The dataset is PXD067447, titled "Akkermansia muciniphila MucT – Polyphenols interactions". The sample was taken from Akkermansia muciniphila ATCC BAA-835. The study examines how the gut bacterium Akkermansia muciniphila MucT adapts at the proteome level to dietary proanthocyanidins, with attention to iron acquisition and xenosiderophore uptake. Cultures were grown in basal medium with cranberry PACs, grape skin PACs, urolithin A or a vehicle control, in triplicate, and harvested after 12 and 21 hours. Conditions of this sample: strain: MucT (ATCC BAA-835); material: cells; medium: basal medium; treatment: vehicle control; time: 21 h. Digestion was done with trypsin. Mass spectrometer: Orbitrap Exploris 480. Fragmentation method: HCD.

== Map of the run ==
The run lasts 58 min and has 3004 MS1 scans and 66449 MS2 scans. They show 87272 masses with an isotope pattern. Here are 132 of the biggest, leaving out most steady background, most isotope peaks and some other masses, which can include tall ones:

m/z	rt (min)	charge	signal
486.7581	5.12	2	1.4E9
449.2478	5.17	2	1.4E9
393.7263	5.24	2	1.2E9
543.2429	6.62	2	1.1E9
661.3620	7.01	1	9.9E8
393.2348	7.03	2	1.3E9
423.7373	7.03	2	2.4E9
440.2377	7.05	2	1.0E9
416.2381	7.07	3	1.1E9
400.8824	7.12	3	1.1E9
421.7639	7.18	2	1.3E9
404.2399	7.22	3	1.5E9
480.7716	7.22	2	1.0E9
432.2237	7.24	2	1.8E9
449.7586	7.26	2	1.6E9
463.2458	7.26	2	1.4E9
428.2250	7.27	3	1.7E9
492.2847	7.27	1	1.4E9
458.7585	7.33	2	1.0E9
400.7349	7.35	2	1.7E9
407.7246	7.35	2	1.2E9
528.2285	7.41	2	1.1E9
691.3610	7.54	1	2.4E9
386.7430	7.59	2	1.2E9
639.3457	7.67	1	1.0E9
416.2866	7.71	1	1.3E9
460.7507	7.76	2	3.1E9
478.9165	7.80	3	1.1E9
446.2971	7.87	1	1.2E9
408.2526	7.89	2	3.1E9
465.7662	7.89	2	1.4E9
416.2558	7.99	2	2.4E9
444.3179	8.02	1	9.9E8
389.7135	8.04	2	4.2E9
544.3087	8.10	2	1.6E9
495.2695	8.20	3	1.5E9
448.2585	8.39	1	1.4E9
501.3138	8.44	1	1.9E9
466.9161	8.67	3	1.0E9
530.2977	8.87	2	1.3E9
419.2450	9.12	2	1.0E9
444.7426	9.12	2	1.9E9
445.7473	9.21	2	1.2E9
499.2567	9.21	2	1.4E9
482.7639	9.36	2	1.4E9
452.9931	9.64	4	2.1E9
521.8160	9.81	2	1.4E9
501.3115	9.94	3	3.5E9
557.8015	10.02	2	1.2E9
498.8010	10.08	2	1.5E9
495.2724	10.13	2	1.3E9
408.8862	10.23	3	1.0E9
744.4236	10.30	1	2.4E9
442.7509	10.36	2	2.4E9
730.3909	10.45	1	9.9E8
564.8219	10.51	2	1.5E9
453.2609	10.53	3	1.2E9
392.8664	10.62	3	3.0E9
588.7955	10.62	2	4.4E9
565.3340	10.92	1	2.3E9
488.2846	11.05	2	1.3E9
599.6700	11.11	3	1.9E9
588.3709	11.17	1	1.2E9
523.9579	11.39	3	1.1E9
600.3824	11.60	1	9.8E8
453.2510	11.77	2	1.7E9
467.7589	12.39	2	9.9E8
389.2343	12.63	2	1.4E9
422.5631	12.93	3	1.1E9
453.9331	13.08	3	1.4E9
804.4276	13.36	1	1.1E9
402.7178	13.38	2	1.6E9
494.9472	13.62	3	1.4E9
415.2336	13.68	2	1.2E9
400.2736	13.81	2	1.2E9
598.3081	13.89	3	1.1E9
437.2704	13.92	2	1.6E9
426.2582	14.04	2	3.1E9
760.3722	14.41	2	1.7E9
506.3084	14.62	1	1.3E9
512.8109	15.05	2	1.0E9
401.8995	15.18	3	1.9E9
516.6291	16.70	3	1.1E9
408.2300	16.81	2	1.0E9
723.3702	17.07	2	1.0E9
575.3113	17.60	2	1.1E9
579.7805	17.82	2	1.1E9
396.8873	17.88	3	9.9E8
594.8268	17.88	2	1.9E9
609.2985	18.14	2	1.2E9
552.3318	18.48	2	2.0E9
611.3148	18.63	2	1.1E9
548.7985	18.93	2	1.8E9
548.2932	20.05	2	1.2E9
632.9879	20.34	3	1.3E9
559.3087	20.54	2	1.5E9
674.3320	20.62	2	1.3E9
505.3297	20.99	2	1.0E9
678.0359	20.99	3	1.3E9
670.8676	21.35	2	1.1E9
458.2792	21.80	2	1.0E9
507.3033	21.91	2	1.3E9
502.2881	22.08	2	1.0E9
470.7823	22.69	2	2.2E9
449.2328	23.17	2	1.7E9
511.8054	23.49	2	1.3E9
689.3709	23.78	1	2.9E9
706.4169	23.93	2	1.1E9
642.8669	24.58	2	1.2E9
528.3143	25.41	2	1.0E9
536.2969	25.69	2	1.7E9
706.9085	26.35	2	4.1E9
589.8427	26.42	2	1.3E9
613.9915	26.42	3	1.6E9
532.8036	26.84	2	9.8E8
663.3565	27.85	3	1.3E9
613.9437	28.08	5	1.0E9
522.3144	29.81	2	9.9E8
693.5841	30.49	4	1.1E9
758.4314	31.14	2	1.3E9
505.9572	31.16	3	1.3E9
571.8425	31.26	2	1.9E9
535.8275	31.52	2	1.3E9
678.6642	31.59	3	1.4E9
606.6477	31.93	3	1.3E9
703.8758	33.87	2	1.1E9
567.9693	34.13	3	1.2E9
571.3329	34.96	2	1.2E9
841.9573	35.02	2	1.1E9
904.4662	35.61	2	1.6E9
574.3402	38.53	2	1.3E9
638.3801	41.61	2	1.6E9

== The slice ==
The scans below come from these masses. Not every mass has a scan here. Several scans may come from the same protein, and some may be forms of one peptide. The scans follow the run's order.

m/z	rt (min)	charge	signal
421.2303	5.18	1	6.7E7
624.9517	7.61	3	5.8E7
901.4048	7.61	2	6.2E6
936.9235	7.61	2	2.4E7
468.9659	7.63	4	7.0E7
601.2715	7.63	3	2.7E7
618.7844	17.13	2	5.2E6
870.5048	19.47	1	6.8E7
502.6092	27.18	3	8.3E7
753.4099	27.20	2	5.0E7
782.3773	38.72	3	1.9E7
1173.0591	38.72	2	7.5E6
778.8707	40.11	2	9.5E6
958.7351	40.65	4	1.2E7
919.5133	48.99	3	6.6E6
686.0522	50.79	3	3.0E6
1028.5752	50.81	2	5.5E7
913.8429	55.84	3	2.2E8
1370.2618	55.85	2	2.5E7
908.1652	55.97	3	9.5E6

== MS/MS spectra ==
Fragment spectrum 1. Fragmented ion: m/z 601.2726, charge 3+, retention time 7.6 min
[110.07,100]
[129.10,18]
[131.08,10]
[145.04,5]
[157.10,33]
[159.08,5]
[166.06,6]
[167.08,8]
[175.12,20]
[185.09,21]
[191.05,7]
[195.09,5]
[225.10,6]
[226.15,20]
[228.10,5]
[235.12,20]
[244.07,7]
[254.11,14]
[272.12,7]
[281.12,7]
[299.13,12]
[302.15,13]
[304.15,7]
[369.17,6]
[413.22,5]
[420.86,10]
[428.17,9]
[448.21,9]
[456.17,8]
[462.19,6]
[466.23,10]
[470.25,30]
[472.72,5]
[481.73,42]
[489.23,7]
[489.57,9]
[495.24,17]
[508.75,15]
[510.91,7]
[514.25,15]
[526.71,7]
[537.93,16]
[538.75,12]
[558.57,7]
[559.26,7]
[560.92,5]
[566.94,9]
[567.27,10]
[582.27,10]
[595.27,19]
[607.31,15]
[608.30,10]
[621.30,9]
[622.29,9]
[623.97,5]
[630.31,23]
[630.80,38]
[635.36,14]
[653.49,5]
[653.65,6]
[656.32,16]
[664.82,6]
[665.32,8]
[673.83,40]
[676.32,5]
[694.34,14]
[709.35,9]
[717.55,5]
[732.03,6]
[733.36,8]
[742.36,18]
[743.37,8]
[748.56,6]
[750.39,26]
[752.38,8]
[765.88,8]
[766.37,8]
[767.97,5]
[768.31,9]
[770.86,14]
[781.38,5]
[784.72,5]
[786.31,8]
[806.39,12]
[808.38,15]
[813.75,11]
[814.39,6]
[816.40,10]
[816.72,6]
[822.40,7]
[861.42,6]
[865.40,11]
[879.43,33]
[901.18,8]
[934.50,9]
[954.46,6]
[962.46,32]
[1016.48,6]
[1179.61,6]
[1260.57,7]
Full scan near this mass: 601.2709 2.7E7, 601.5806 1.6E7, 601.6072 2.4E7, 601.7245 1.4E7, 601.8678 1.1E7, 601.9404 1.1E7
Proposed peptide: CSAGHSAATHEDFNRAK
Estimated probability: 0.99
From: N-acetylglucosamine-6-phosphate deacetylase (Amuc_0948, B2UQP5)
Peak labels: 110.07 [imm H], 129.10 [y_1-H2O], 191.05 [b_2], 244.07 [b_3-H2O], 428.17 [a_5], 456.17 [b_5], 462.19 [b_10++], 508.75 [y_8++], 514.25 [y_14+++], 526.71 [b_11++], 537.93 [y_15+++], 566.94 [y_16+++], 567.27 [y_16+++ 13C], 595.27 [parent-H2O+++], 621.30 [y_11-H2O++], 630.31 [y_11++], 635.36 [y_5], 664.82 [y_12-H2O++], 665.32 [y_12-NH3++], 673.83 [y_12++], 733.36 [y_6-NH3], 742.36 [y_13++], 750.39 [y_6], 768.31 [b_9-H2O], 770.86 [y_14++], 786.31 [b_9], 806.39 [y_15++], 861.42 [y_7-H2O], 879.43 [y_7], 1016.48 [y_8]

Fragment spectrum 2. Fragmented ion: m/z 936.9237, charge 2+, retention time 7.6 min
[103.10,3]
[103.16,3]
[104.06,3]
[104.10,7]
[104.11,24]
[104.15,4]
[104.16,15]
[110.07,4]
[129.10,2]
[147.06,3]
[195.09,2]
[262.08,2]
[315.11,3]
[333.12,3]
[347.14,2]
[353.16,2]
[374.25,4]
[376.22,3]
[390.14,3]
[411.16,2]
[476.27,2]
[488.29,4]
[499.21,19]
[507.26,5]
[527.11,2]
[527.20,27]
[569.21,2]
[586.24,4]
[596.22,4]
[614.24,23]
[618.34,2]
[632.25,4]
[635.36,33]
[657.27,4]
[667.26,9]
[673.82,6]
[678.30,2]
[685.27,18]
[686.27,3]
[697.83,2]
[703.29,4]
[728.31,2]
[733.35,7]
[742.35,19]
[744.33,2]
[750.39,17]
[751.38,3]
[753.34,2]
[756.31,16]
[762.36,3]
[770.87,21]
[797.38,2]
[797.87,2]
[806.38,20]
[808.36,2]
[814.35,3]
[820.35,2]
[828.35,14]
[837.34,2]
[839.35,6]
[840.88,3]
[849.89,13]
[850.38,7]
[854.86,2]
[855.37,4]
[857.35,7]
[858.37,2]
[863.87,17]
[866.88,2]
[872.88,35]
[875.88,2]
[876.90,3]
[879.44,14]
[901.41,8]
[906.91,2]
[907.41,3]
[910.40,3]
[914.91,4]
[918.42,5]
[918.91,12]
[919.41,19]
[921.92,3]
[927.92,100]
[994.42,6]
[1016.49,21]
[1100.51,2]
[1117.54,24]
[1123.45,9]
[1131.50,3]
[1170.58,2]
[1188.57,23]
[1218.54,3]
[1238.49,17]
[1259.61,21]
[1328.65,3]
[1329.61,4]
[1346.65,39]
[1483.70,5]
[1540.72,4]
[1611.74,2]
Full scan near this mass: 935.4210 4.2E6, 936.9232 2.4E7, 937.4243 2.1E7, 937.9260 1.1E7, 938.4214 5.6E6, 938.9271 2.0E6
Relative to scan 1, the neutral mass is about 71.04 Da heavier. Shared peaks include scan 1's y_5, y_6, y_7, y_8, y_12++, y_13++, y_14++ and y_15++. Moved by the same mass: scan 1's b_2 to 262.08, b_5 to 527.20, b_9 to 857.35.
Proposed peptide: C(pam)SAGHSAATHEDFNRAK
Estimated probability: 0.90
From: N-acetylglucosamine-6-phosphate deacetylase (Amuc_0948, B2UQP5)
Peak labels: 110.07 [imm H], 129.10 [y_1-H2O], 147.06 [a_1], 195.09 [GH internal], 262.08 [b_2], 315.11 [b_3-H2O], 333.12 [b_3], 353.16 [SAGH internal], 374.25 [y_3], 390.14 [b_4], 488.29 [y_4], 499.21 [a_5], 527.20 [b_5], 586.24 [a_6], 596.22 [b_6-H2O], 614.24 [b_6], 618.34 [y_5-NH3], 635.36 [y_5], 667.26 [b_7-H2O], 673.82 [y_12++], 685.27 [b_7], 728.31 [a_8], 742.35 [y_13++], 750.39 [y_6], 756.31 [b_8], 762.36 [y_14-NH3++], 770.87 [y_14++], 797.38 [y_15-H2O++], 797.87 [y_15-NH3++], 806.38 [y_15++], 828.35 [b_15++], 839.35 [b_9-H2O], 849.89 [y_16++], 854.86 [b_16-H2O++], 857.35 [b_9], 863.87 [b_16++], 879.44 [y_7], 927.92 [parent-H2O++], 994.42 [b_10], 1016.49 [y_8], 1100.51 [y_9-NH3], 1117.54 [y_9], 1123.45 [b_11], 1188.57 [y_10], 1238.49 [b_12], 1259.61 [y_11], 1329.61 [y_12-NH3], 1346.65 [y_12], 1483.70 [y_13], 1540.72 [y_14]

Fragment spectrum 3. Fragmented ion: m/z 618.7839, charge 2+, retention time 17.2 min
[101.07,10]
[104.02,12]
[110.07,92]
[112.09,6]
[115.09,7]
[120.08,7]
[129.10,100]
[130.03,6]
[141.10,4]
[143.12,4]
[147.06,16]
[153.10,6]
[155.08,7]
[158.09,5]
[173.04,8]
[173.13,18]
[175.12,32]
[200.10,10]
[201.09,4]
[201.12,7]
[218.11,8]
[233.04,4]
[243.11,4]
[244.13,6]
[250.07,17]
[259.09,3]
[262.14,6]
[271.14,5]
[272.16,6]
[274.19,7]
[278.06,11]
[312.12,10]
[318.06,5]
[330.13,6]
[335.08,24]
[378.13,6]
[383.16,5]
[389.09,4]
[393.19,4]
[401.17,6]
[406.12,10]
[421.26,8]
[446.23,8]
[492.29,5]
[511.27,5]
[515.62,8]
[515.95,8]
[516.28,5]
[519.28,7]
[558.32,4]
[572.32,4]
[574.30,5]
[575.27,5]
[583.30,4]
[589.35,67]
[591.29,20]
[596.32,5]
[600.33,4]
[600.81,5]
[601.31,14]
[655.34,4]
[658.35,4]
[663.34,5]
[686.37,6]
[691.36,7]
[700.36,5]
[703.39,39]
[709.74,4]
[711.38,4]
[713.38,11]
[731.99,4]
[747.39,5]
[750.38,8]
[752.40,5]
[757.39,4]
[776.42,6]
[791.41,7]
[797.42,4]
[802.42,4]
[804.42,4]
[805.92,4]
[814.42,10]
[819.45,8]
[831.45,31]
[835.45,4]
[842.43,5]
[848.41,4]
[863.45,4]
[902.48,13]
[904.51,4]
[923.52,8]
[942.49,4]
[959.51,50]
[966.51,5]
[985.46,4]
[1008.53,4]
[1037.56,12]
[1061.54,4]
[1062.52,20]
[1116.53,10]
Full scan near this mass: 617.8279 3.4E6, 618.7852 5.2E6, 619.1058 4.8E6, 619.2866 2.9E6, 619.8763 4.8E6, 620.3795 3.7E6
Proposed peptide: C(pam)CGAQNPAFVR
Estimated probability: 0.75
From: N-acetylglucosamine-6-phosphate deacetylase (Amuc_0948, B2UQP5), if the peptide is right
Peak labels: 101.07 [imm Q], 112.09 [imm R-NH3], 120.08 [imm F], 147.06 [a_1], 158.09 [y_1-NH3], 175.12 [y_1], 250.07 [a_2], 274.19 [y_2], 278.06 [b_2], 335.08 [b_3], 378.13 [a_4], 406.12 [b_4], 421.26 [y_3], 492.29 [y_4], 572.32 [y_5-NH3], 589.35 [y_5], 686.37 [y_6-NH3], 703.39 [y_6], 814.42 [y_7-NH3], 831.45 [y_7], 902.48 [y_8], 959.51 [y_9], 1062.52 [y_10]

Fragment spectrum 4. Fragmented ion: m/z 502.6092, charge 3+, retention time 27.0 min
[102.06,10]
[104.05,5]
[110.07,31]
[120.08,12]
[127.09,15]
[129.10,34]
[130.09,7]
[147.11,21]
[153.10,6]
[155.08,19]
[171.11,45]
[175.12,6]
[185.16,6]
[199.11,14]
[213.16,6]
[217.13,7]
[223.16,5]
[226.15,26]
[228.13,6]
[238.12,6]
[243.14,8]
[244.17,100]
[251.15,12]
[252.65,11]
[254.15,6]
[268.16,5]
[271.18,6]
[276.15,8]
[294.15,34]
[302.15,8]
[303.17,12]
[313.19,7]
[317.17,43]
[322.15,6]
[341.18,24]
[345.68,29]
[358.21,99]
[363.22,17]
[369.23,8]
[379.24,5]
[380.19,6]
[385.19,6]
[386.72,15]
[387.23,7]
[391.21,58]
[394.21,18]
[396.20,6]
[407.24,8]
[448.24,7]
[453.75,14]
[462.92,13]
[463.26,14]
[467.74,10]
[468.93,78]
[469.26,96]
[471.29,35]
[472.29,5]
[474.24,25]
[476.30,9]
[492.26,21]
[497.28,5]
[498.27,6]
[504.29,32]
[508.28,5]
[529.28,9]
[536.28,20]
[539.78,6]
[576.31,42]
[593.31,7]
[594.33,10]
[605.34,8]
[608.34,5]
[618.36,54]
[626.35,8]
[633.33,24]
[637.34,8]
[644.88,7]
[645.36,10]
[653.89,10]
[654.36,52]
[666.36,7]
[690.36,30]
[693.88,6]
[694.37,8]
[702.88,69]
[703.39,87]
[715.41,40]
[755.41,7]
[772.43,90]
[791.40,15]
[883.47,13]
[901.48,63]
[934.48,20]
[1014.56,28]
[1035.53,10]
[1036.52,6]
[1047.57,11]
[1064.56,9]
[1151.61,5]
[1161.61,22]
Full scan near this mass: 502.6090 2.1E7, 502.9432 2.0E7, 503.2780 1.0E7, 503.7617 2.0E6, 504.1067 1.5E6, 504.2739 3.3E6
Proposed peptide: TPGVHLEGPFINPK
Estimated probability: 0.99
From: N-acetylglucosamine-6-phosphate deacetylase (Amuc_0948, B2UQP5)
Peak labels: 102.06 [imm E], 110.07 [imm H], 120.08 [imm F], 127.09 [PG-CO internal], 129.10 [y_1-H2O], 130.09 [y_1-NH3], 147.11 [y_1], 155.08 [PG internal], 171.11 [a_2], 199.11 [b_2], 223.16 [HL-CO internal], 226.15 [y_2-H2O], 228.13 [a_3], 238.12 [b_3-H2O], 243.14 [LE internal], 244.17 [y_2], 251.15 [HL internal], 254.15 [PGV internal], 294.15 [GVH internal], 302.15 [GPF internal], 303.17 [b_6++], 341.18 [y_3-NH3], 358.21 [y_3], 380.19 [HLE internal], 386.72 [y_7++], 391.21 [PGVH internal], 396.20 [b_8++], 407.24 [GVHL internal], 468.93 [y_13+++], 469.26 [y_13+++ 13C], 471.29 [y_4], 474.24 [b_5-H2O], 492.26 [b_5], 504.29 [PGVHL internal], 576.31 [y_10++], 605.34 [b_6], 618.36 [y_5], 633.33 [PGVHLE internal], 654.36 [y_12++], 693.88 [y_13-H2O++], 694.37 [y_13-NH3++], 702.88 [y_13++], 703.39 [y_13++ 13C], 715.41 [y_6], 755.41 [y_7-NH3], 772.43 [y_7], 791.40 [b_8], 883.47 [y_8-H2O], 901.48 [y_8], 1014.56 [y_9], 1035.53 [b_10], 1151.61 [y_10]

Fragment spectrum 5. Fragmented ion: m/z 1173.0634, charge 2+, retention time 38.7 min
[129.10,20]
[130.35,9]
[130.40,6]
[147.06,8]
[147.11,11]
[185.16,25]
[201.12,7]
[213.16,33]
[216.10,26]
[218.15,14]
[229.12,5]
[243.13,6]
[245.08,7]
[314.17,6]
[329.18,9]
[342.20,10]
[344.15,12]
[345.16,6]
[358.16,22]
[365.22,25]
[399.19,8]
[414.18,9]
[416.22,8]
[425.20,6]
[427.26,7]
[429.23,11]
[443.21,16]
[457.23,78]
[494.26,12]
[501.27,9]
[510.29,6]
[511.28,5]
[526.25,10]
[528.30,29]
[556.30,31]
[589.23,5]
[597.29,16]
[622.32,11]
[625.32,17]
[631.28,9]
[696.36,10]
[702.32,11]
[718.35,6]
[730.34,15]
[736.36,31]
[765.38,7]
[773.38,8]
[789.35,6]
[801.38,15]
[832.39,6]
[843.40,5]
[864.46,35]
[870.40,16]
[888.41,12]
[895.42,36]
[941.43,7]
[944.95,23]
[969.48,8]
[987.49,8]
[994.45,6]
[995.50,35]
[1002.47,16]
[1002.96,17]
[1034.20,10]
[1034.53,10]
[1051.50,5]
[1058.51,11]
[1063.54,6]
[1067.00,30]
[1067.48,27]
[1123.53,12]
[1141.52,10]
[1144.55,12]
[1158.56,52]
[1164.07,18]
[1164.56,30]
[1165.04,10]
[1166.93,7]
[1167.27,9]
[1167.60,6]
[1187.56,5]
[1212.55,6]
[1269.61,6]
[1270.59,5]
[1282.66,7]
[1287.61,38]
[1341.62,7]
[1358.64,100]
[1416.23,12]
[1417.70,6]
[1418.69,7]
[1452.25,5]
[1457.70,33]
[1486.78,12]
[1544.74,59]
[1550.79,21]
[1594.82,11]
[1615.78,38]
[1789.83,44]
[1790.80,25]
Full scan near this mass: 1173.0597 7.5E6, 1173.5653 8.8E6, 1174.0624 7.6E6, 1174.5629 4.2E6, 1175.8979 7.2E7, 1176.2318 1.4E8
Proposed peptide: VLEDVC(pam)ASVAEYMKNQEFAK
Estimated probability: 0.90
From: N-acetylglucosamine-6-phosphate deacetylase (Amuc_0948, B2UQP5)
Peak labels: 129.10 [y_1-H2O], 147.11 [y_1], 185.16 [a_2], 201.12 [y_2-NH3], 213.16 [b_2], 218.15 [y_2], 243.13 [LE internal], 245.08 [ED internal], 329.18 [ASVA internal], 342.20 [b_3], 344.15 [EDV internal], 345.16 [VC(pam)A internal], 358.16 [LED internal], 365.22 [y_3], 429.23 [a_4], 457.23 [b_4], 494.26 [y_4], 528.30 [a_5], 556.30 [b_5], 622.32 [y_5], 718.35 [y_6-H2O], 730.34 [b_6], 736.36 [y_6], 773.38 [a_7], 801.38 [b_7], 864.46 [y_7], 870.40 [b_8-H2O], 888.41 [b_8], 895.42 [y_15++], 944.95 [y_16++], 987.49 [b_9], 995.50 [y_8], 1002.47 [y_17++], 1058.51 [b_10], 1067.00 [y_18++], 1123.53 [y_19++], 1141.52 [y_9-NH3], 1158.56 [y_9], 1164.07 [parent-H2O++], 1164.56 [parent-NH3++], 1187.56 [b_11], 1269.61 [y_10-H2O], 1270.59 [y_10-NH3], 1287.61 [y_10], 1341.62 [y_11-NH3], 1358.64 [y_11], 1457.70 [y_12], 1544.74 [y_13], 1615.78 [y_14], 1789.83 [y_15]

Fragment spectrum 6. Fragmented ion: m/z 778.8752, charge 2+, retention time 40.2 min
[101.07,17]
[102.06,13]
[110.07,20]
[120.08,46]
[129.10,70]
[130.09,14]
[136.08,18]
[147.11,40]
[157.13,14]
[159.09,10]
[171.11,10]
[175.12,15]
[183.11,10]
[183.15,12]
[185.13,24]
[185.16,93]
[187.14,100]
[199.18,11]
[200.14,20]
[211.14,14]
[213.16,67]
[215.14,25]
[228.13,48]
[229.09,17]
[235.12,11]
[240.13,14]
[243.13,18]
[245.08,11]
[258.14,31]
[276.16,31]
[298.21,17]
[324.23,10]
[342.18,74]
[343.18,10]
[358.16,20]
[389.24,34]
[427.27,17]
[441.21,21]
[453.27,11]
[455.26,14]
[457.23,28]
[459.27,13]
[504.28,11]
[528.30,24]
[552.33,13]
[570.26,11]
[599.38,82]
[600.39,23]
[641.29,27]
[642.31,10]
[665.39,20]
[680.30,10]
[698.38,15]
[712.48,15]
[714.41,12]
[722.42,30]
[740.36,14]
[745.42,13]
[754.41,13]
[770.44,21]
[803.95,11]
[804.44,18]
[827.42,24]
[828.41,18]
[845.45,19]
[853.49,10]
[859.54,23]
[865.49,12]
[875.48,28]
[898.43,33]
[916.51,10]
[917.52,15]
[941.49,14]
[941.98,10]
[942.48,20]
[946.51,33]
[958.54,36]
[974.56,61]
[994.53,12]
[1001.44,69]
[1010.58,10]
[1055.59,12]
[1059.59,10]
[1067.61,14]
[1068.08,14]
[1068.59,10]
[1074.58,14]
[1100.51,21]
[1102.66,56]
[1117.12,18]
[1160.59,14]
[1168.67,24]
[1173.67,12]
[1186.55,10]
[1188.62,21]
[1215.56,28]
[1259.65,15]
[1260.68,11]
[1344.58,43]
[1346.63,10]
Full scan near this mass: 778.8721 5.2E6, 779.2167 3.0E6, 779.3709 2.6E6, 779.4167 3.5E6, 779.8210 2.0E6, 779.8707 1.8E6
Against scan 5, this peptide measures about 788.38 Da lighter. Shared peaks include that scan's b_2, b_4 and y_1. Shifted by that mass: scan 5's y_11 to 570.26 (y_4 here), y_15 to 1001.44 (y_9 here).
Proposed peptide: VLEDVCASVAEYMK
Estimated probability: 0.99
From: N-acetylglucosamine-6-phosphate deacetylase (Amuc_0948, B2UQP5)
Peak labels: 102.06 [imm E], 129.10 [y_1-H2O], 130.09 [y_1-NH3], 136.08 [imm Y], 147.11 [y_1], 185.16 [a_2], 213.16 [b_2], 240.13 [ASV-H2O internal], 258.14 [ASV internal], 358.16 [LED internal], 441.21 [y_3], 457.23 [b_4], 570.26 [y_4], 641.29 [y_5], 740.36 [y_6], 898.43 [y_8], 1001.44 [y_9], 1100.51 [y_10], 1344.58 [y_12]
Likely co-fragmented peptide: INNLKDFLPLLEK, charge 2, m/z 778.96; its peaks: 228.13 [b_2], 276.16 [y_2], 342.18 [b_3], 389.24 [y_3], 455.26 [b_4], 599.38 [y_5], 698.38 [b_6], 845.45 [b_7], 958.54 [b_8], 974.56 [y_8], 1055.59 [b_9], 1102.66 [y_9], 1168.67 [b_10]

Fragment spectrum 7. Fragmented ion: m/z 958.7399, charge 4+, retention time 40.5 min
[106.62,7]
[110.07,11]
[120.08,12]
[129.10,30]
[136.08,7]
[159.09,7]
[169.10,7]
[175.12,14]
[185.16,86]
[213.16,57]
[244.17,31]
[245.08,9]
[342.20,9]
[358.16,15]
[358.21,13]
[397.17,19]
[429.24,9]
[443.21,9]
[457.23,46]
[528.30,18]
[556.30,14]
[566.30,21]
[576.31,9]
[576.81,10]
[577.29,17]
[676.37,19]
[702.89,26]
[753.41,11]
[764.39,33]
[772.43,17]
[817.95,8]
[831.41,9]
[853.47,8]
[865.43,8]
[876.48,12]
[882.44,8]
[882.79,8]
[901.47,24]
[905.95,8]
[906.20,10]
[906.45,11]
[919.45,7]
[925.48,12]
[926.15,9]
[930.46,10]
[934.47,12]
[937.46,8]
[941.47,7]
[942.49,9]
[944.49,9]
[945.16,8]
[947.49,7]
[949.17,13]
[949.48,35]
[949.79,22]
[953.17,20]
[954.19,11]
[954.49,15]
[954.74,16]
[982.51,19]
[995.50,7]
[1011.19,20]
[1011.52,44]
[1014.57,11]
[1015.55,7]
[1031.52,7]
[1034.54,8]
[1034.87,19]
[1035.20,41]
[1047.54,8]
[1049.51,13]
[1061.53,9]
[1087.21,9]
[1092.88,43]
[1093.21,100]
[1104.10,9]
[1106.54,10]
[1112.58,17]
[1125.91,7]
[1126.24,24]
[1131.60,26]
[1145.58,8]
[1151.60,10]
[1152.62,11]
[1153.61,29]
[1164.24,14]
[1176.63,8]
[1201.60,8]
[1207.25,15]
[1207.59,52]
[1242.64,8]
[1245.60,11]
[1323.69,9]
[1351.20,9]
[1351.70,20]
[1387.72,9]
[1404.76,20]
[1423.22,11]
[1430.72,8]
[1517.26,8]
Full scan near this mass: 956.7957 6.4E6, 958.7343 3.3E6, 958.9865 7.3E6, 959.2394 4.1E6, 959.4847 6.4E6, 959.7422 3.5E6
Against scan 5, the neutral mass is about 1486.82 Da heavier. Shared peaks include that scan's b_2, b_3, b_4 and b_5.
Proposed peptide: VLEDVC(pam)ASVAEYMKNQEFAKTPGVHLEGPFINPK
Estimated probability: 0.70
From: N-acetylglucosamine-6-phosphate deacetylase (Amuc_0948, B2UQP5), if the peptide is right
Peak labels: 110.07 [imm H], 120.08 [imm F], 129.10 [y_1-H2O], 136.08 [imm Y], 185.16 [a_2], 213.16 [b_2], 244.17 [y_2], 342.20 [b_3], 358.16 [LED internal], 358.21 [y_3], 429.24 [a_4], 457.23 [b_4], 528.30 [a_5], 556.30 [b_5], 576.31 [y_10++], 576.81 [y_10++ 13C], 702.89 [y_13++], 753.41 [y_14++], 772.43 [y_7], 882.44 [y_23+++], 901.47 [y_8], 925.48 [y_24+++], 954.49 [parent-NH3++++], 954.74 [parent-NH3++++ 13C], 982.51 [y_18-NH3++], 1011.19 [y_27+++], 1011.52 [y_27+++ 13C], 1014.57 [y_9], 1034.87 [y_28+++], 1035.20 [y_28+++ 13C], 1092.88 [y_29+++], 1093.21 [y_29+++ 13C], 1125.91 [y_30+++], 1126.24 [y_30+++ 13C], 1151.60 [y_10], 1164.24 [y_31+++], 1207.25 [y_32+++], 1207.59 [y_32+++ 13C], 1387.72 [y_24++], 1404.76 [y_13], 1423.22 [y_25++]

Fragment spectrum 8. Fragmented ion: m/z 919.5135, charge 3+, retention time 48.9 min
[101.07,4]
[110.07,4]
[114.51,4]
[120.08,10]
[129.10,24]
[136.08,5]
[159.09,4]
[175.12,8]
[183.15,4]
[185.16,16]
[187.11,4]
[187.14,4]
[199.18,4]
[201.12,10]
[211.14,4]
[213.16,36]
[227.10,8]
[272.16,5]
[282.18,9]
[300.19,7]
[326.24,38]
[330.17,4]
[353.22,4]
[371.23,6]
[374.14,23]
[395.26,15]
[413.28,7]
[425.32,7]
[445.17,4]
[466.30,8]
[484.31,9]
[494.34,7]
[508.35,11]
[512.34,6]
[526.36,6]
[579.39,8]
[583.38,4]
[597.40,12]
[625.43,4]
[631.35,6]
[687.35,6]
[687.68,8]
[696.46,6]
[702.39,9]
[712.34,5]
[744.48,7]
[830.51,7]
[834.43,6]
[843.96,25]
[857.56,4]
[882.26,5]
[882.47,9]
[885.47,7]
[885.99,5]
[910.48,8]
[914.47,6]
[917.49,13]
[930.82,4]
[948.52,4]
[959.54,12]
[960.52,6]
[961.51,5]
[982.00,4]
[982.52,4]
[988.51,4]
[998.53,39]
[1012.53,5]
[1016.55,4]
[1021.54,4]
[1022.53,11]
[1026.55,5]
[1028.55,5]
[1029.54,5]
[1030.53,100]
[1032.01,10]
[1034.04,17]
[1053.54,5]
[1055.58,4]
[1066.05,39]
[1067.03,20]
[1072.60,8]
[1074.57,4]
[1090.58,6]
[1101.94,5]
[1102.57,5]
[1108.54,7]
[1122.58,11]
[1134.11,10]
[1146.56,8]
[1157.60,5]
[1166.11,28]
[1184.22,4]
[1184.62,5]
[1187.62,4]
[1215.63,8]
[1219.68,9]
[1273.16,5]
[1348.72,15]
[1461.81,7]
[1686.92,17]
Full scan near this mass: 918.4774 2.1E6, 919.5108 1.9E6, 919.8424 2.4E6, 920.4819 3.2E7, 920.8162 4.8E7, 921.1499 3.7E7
Proposed peptide: VLLVSLAPEM(ox)PGAIEFIEKATANGIR picked at isotope +1
Estimated probability: 0.99
From: N-acetylglucosamine-6-phosphate deacetylase (Amuc_0948, B2UQP5)
Peak labels: 120.08 [imm F], 175.12 [y_1], 185.16 [a_2], 187.11 [VS internal], 201.12 [SL internal], 213.16 [b_2], 227.10 [PE internal], 282.18 [LAP internal], 300.19 [LVS internal], 326.24 [b_3], 353.22 [IEK-H2O internal], 371.23 [IEK internal], 374.14 [PEM(ox) internal], 425.32 [b_4], 445.17 [APEM(ox) internal], 494.34 [b_5-H2O], 512.34 [b_5], 625.43 [b_6], 631.35 [y_6], 696.46 [b_7], 702.39 [y_7], 843.96 [y_16++], 917.49 [y_17++], 959.54 [y_9], 982.00 [y_18++], 998.53 [y_19-CH4SO++], 1021.54 [y_19-H2O++], 1030.53 [y_19++], 1034.04 [y_20-CH4SO++], 1055.58 [y_10-NH3], 1066.05 [y_20++], 1072.60 [y_10], 1122.58 [y_21++], 1134.11 [y_22-CH4SO++], 1157.60 [y_22-NH3++], 1166.11 [y_22++], 1215.63 [y_23++], 1219.68 [y_11], 1348.72 [y_12], 1461.81 [y_13], 1686.92 [y_16]

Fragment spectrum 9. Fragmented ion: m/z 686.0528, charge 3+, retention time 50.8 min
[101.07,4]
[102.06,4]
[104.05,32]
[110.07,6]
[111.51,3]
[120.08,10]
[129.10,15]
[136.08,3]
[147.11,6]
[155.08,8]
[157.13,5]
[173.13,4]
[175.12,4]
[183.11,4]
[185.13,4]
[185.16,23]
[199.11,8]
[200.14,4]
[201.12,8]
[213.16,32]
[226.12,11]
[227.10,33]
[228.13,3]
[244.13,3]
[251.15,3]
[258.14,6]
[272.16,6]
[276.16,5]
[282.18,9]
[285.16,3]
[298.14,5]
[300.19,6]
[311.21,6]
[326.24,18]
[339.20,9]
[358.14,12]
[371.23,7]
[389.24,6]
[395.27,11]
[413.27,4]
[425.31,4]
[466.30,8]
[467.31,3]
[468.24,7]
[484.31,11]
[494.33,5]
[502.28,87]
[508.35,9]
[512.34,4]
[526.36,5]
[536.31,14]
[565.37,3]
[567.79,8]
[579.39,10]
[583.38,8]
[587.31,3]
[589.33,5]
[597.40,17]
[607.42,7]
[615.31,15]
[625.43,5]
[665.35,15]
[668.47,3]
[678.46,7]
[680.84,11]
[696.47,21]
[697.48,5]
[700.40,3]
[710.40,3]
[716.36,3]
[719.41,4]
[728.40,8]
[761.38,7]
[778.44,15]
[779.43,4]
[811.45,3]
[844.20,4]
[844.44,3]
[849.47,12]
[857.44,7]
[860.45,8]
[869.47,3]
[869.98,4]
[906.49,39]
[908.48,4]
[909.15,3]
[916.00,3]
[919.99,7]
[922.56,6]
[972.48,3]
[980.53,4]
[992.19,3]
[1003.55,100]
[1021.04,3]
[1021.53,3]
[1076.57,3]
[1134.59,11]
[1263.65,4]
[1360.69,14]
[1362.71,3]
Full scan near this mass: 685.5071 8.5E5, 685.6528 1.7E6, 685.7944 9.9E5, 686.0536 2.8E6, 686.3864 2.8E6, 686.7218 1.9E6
Proposed peptide: VLLVSLAPEMPGAIEFIEK
Estimated probability: 0.99
From: N-acetylglucosamine-6-phosphate deacetylase (Amuc_0948, B2UQP5)
Peak labels: 102.06 [imm E], 104.05 [imm M], 120.08 [imm F], 129.10 [y_1-H2O], 147.11 [y_1], 155.08 [PG internal], 157.13 [LA-CO internal], 173.13 [SL-CO internal], 183.11 [SL-H2O internal], 185.13 [LA internal], 185.16 [a_2], 199.11 [PE-CO internal], 201.12 [SL internal], 213.16 [b_2], 226.12 [PGA internal], 227.10 [PE internal], 258.14 [y_2-H2O], 272.16 [SLA internal], 276.16 [y_2], 282.18 [LAP internal], 298.14 [APE internal], 300.19 [LVS internal], 326.24 [b_3], 339.20 [PGAI internal], 358.14 [PEM internal], 371.23 [y_3-H2O], 389.24 [y_3], 413.27 [LLVS internal], 425.31 [b_4], 468.24 [PGAIE internal], 494.33 [b_5-H2O], 502.28 [y_9++], 512.34 [b_5], 536.31 [y_4], 567.79 [y_10++], 607.42 [b_6-H2O], 615.31 [PGAIEF internal], 625.43 [b_6], 665.35 [y_5], 668.47 [a_7], 678.46 [b_7-H2O], 680.84 [y_12++], 696.47 [b_7], 716.36 [y_13++], 778.44 [y_6], 849.47 [y_7], 857.44 [y_16-NH3++], 906.49 [y_8], 922.56 [b_9], 1003.55 [y_9], 1134.59 [y_10], 1263.65 [y_11], 1360.69 [y_12]

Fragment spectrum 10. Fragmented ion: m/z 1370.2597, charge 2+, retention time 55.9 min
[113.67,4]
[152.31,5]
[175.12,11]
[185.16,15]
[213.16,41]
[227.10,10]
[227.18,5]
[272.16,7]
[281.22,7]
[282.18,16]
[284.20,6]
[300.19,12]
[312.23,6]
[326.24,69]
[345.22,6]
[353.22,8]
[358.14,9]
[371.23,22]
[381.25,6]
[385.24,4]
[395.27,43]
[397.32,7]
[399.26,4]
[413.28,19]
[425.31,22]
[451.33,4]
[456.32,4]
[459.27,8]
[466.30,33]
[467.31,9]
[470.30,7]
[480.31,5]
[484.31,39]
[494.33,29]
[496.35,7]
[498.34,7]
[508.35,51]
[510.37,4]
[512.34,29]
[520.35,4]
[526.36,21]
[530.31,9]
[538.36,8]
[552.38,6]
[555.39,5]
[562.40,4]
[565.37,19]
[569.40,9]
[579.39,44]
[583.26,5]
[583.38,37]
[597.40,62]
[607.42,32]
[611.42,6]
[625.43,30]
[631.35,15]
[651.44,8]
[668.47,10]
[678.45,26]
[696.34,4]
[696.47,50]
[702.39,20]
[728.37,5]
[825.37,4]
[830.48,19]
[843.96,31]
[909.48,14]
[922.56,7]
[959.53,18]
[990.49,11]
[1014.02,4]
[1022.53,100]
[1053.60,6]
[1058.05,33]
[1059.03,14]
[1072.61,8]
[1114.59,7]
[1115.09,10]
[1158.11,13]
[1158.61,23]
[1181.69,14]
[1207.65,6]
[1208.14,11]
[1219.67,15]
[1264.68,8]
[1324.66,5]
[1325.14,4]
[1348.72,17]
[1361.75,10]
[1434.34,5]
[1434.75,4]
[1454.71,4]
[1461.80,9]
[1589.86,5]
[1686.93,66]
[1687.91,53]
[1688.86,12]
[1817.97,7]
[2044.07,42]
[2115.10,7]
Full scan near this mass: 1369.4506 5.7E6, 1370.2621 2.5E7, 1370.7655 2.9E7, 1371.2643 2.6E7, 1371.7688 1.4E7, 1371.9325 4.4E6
Relative to scan 9, the neutral mass is about 683.37 Da heavier. The peaks in common include scan 9's b_2, b_3, b_4, b_5, b_6, b_7 and b_9. Moved by the same mass: scan 9's y_1 to 830.48 (y_8 here), y_2 to 959.53 (y_9 here), y_3 to 1072.61 (y_10 here), y_4 to 1219.67 (y_11 here), y_5 to 1348.72 (y_12 here).
Proposed peptide: VLLVSLAPEMPGAIEFIEKATANGIR
Estimated probability: 0.99
From: N-acetylglucosamine-6-phosphate deacetylase (Amuc_0948, B2UQP5)
Peak labels: 175.12 [y_1], 185.16 [a_2], 213.16 [b_2], 227.10 [PE internal], 227.18 [LL internal], 272.16 [SLA internal], 282.18 [LAP internal], 300.19 [LVS internal], 326.24 [b_3], 345.22 [y_3], 353.22 [IEK-H2O internal], 358.14 [PEM internal], 371.23 [IEK internal], 397.32 [a_4], 413.28 [LLVS internal], 425.31 [b_4], 459.27 [y_4], 494.33 [b_5-H2O], 512.34 [b_5], 530.31 [y_5], 583.26 [PEMPGA internal], 607.42 [b_6-H2O], 625.43 [b_6], 631.35 [y_6], 668.47 [a_7], 678.45 [b_7-H2O], 696.47 [b_7], 702.39 [y_7], 830.48 [y_8], 843.96 [y_16++], 909.48 [y_17++], 922.56 [b_9], 959.53 [y_9], 1014.02 [y_19-NH3++], 1022.53 [y_19++], 1053.60 [b_10], 1058.05 [y_20++], 1072.61 [y_10], 1114.59 [y_21++], 1115.09 [y_21++ 13C], 1158.11 [y_22++], 1158.61 [y_22++ 13C], 1207.65 [y_23++], 1208.14 [y_23++ 13C], 1219.67 [y_11], 1348.72 [y_12], 1361.75 [parent-NH3++], 1461.80 [y_13], 1589.86 [y_15], 1686.93 [y_16], 1817.97 [y_17], 2044.07 [y_19], 2115.10 [y_20]

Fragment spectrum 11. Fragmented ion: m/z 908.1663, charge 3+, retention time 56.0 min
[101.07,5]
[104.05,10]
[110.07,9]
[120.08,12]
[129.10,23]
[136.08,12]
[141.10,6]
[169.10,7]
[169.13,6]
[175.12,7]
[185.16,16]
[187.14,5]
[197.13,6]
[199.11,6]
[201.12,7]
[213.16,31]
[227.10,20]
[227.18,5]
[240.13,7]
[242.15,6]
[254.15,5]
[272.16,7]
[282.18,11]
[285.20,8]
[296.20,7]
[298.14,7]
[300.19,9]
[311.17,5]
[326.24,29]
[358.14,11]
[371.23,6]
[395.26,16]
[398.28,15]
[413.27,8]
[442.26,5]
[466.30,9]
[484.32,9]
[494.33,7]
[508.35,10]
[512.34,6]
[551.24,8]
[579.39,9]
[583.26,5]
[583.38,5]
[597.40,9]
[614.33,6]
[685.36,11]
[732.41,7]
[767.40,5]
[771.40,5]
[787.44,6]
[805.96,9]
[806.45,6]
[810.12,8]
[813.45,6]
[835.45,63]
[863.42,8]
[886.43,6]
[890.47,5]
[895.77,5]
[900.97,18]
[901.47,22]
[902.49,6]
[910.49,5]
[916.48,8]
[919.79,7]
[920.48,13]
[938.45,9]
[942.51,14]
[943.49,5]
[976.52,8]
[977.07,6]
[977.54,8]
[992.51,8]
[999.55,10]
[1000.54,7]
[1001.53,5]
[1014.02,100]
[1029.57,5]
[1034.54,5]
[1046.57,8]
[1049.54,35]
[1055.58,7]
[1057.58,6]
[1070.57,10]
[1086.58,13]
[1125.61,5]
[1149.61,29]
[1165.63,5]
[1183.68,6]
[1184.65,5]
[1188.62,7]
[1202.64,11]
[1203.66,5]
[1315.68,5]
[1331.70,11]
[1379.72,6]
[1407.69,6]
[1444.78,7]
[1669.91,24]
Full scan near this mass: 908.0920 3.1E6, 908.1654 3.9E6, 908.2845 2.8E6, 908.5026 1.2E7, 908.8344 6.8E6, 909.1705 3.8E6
Compared with scan 10, the neutral mass is about 17.03 Da lighter. The peaks in common include scan 10's b_2, b_3, b_5 and y_1. Shifted by that mass: scan 10's y_6 to 614.33, y_7 to 685.36, y_8 to 813.45, y_9 to 942.51, y_10 to 1055.58.
Proposed peptide: VLLVSLAPEMPGAIEFIEKATAN(-nh3)GIR
Estimated probability: 0.65
From: N-acetylglucosamine-6-phosphate deacetylase (Amuc_0948, B2UQP5), if the peptide is right
Peak labels: 104.05 [imm M], 120.08 [imm F], 141.10 [AP-CO internal], 169.10 [AP internal], 175.12 [y_1], 185.16 [a_2], 199.11 [PE-CO internal], 201.12 [SL internal], 213.16 [b_2], 227.10 [PE internal], 227.18 [LL internal], 242.15 [GAI internal], 254.15 [SLA-H2O internal], 272.16 [SLA internal], 282.18 [LAP internal], 298.14 [APE internal], 300.19 [LVS internal], 326.24 [b_3], 358.14 [PEM internal], 371.23 [IEK internal], 413.27 [LLVS internal], 494.33 [b_5-H2O], 512.34 [b_5], 583.26 [PEMPGA internal], 614.33 [y_6], 685.36 [y_7], 813.45 [y_8], 835.45 [y_16++], 900.97 [y_17++], 901.47 [y_17++ 13C], 902.49 [parent-NH3+++], 942.51 [y_9], 1014.02 [y_19++], 1046.57 [b_20-NH3++], 1049.54 [y_20++], 1055.58 [y_10], 1184.65 [y_11-H2O], 1202.64 [y_11], 1331.70 [y_12], 1444.78 [y_13], 1669.91 [y_16]

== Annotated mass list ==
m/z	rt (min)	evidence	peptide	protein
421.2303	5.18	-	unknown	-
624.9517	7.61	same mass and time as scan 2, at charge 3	C(pam)SAGHSAATHEDFNRAK	N-acetylglucosamine-6-phosphate deacetylase (B2UQP5)
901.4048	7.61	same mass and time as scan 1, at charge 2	CSAGHSAATHEDFNRAK	N-acetylglucosamine-6-phosphate deacetylase (B2UQP5)
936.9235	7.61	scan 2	C(pam)SAGHSAATHEDFNRAK	N-acetylglucosamine-6-phosphate deacetylase (B2UQP5)
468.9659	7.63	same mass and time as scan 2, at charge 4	C(pam)SAGHSAATHEDFNRAK	N-acetylglucosamine-6-phosphate deacetylase (B2UQP5)
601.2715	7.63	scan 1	CSAGHSAATHEDFNRAK	N-acetylglucosamine-6-phosphate deacetylase (B2UQP5)
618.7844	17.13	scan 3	C(pam)CGAQNPAFVR (uncertain)	N-acetylglucosamine-6-phosphate deacetylase (B2UQP5), if the peptide is right
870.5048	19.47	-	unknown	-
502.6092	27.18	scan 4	TPGVHLEGPFINPK	N-acetylglucosamine-6-phosphate deacetylase (B2UQP5)
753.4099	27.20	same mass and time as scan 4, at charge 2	TPGVHLEGPFINPK	N-acetylglucosamine-6-phosphate deacetylase (B2UQP5)
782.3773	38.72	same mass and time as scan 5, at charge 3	VLEDVC(pam)ASVAEYMKNQEFAK	N-acetylglucosamine-6-phosphate deacetylase (B2UQP5)
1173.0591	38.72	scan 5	VLEDVC(pam)ASVAEYMKNQEFAK	N-acetylglucosamine-6-phosphate deacetylase (B2UQP5)
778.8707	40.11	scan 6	VLEDVCASVAEYMK	N-acetylglucosamine-6-phosphate deacetylase (B2UQP5)
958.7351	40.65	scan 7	VLEDVC(pam)ASVAEYMKNQEFAKTPGVHLEGPFINPK (uncertain)	N-acetylglucosamine-6-phosphate deacetylase (B2UQP5), if the peptide is right
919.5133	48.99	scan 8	VLLVSLAPEM(ox)PGAIEFIEKATANGIR picked at isotope +1	N-acetylglucosamine-6-phosphate deacetylase (B2UQP5)
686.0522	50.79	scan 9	VLLVSLAPEMPGAIEFIEK	N-acetylglucosamine-6-phosphate deacetylase (B2UQP5)
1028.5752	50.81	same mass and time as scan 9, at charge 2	VLLVSLAPEMPGAIEFIEK	N-acetylglucosamine-6-phosphate deacetylase (B2UQP5)
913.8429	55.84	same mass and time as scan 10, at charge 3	VLLVSLAPEMPGAIEFIEKATANGIR	N-acetylglucosamine-6-phosphate deacetylase (B2UQP5)
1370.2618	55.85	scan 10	VLLVSLAPEMPGAIEFIEKATANGIR	N-acetylglucosamine-6-phosphate deacetylase (B2UQP5)
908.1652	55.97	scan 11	VLLVSLAPEMPGAIEFIEKATAN(-nh3)GIR (uncertain)	N-acetylglucosamine-6-phosphate deacetylase (B2UQP5), if the peptide is right

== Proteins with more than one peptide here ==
- Scans 1, 2, 4, 5, 6, 8, 9 and 10: 6 peptides of N-acetylglucosamine-6-phosphate deacetylase (Amuc_0948, B2UQP5). These scans cover residues 104-137 and 164-206 of its 382 residues. Scans 3, 7 and 11 may belong here too.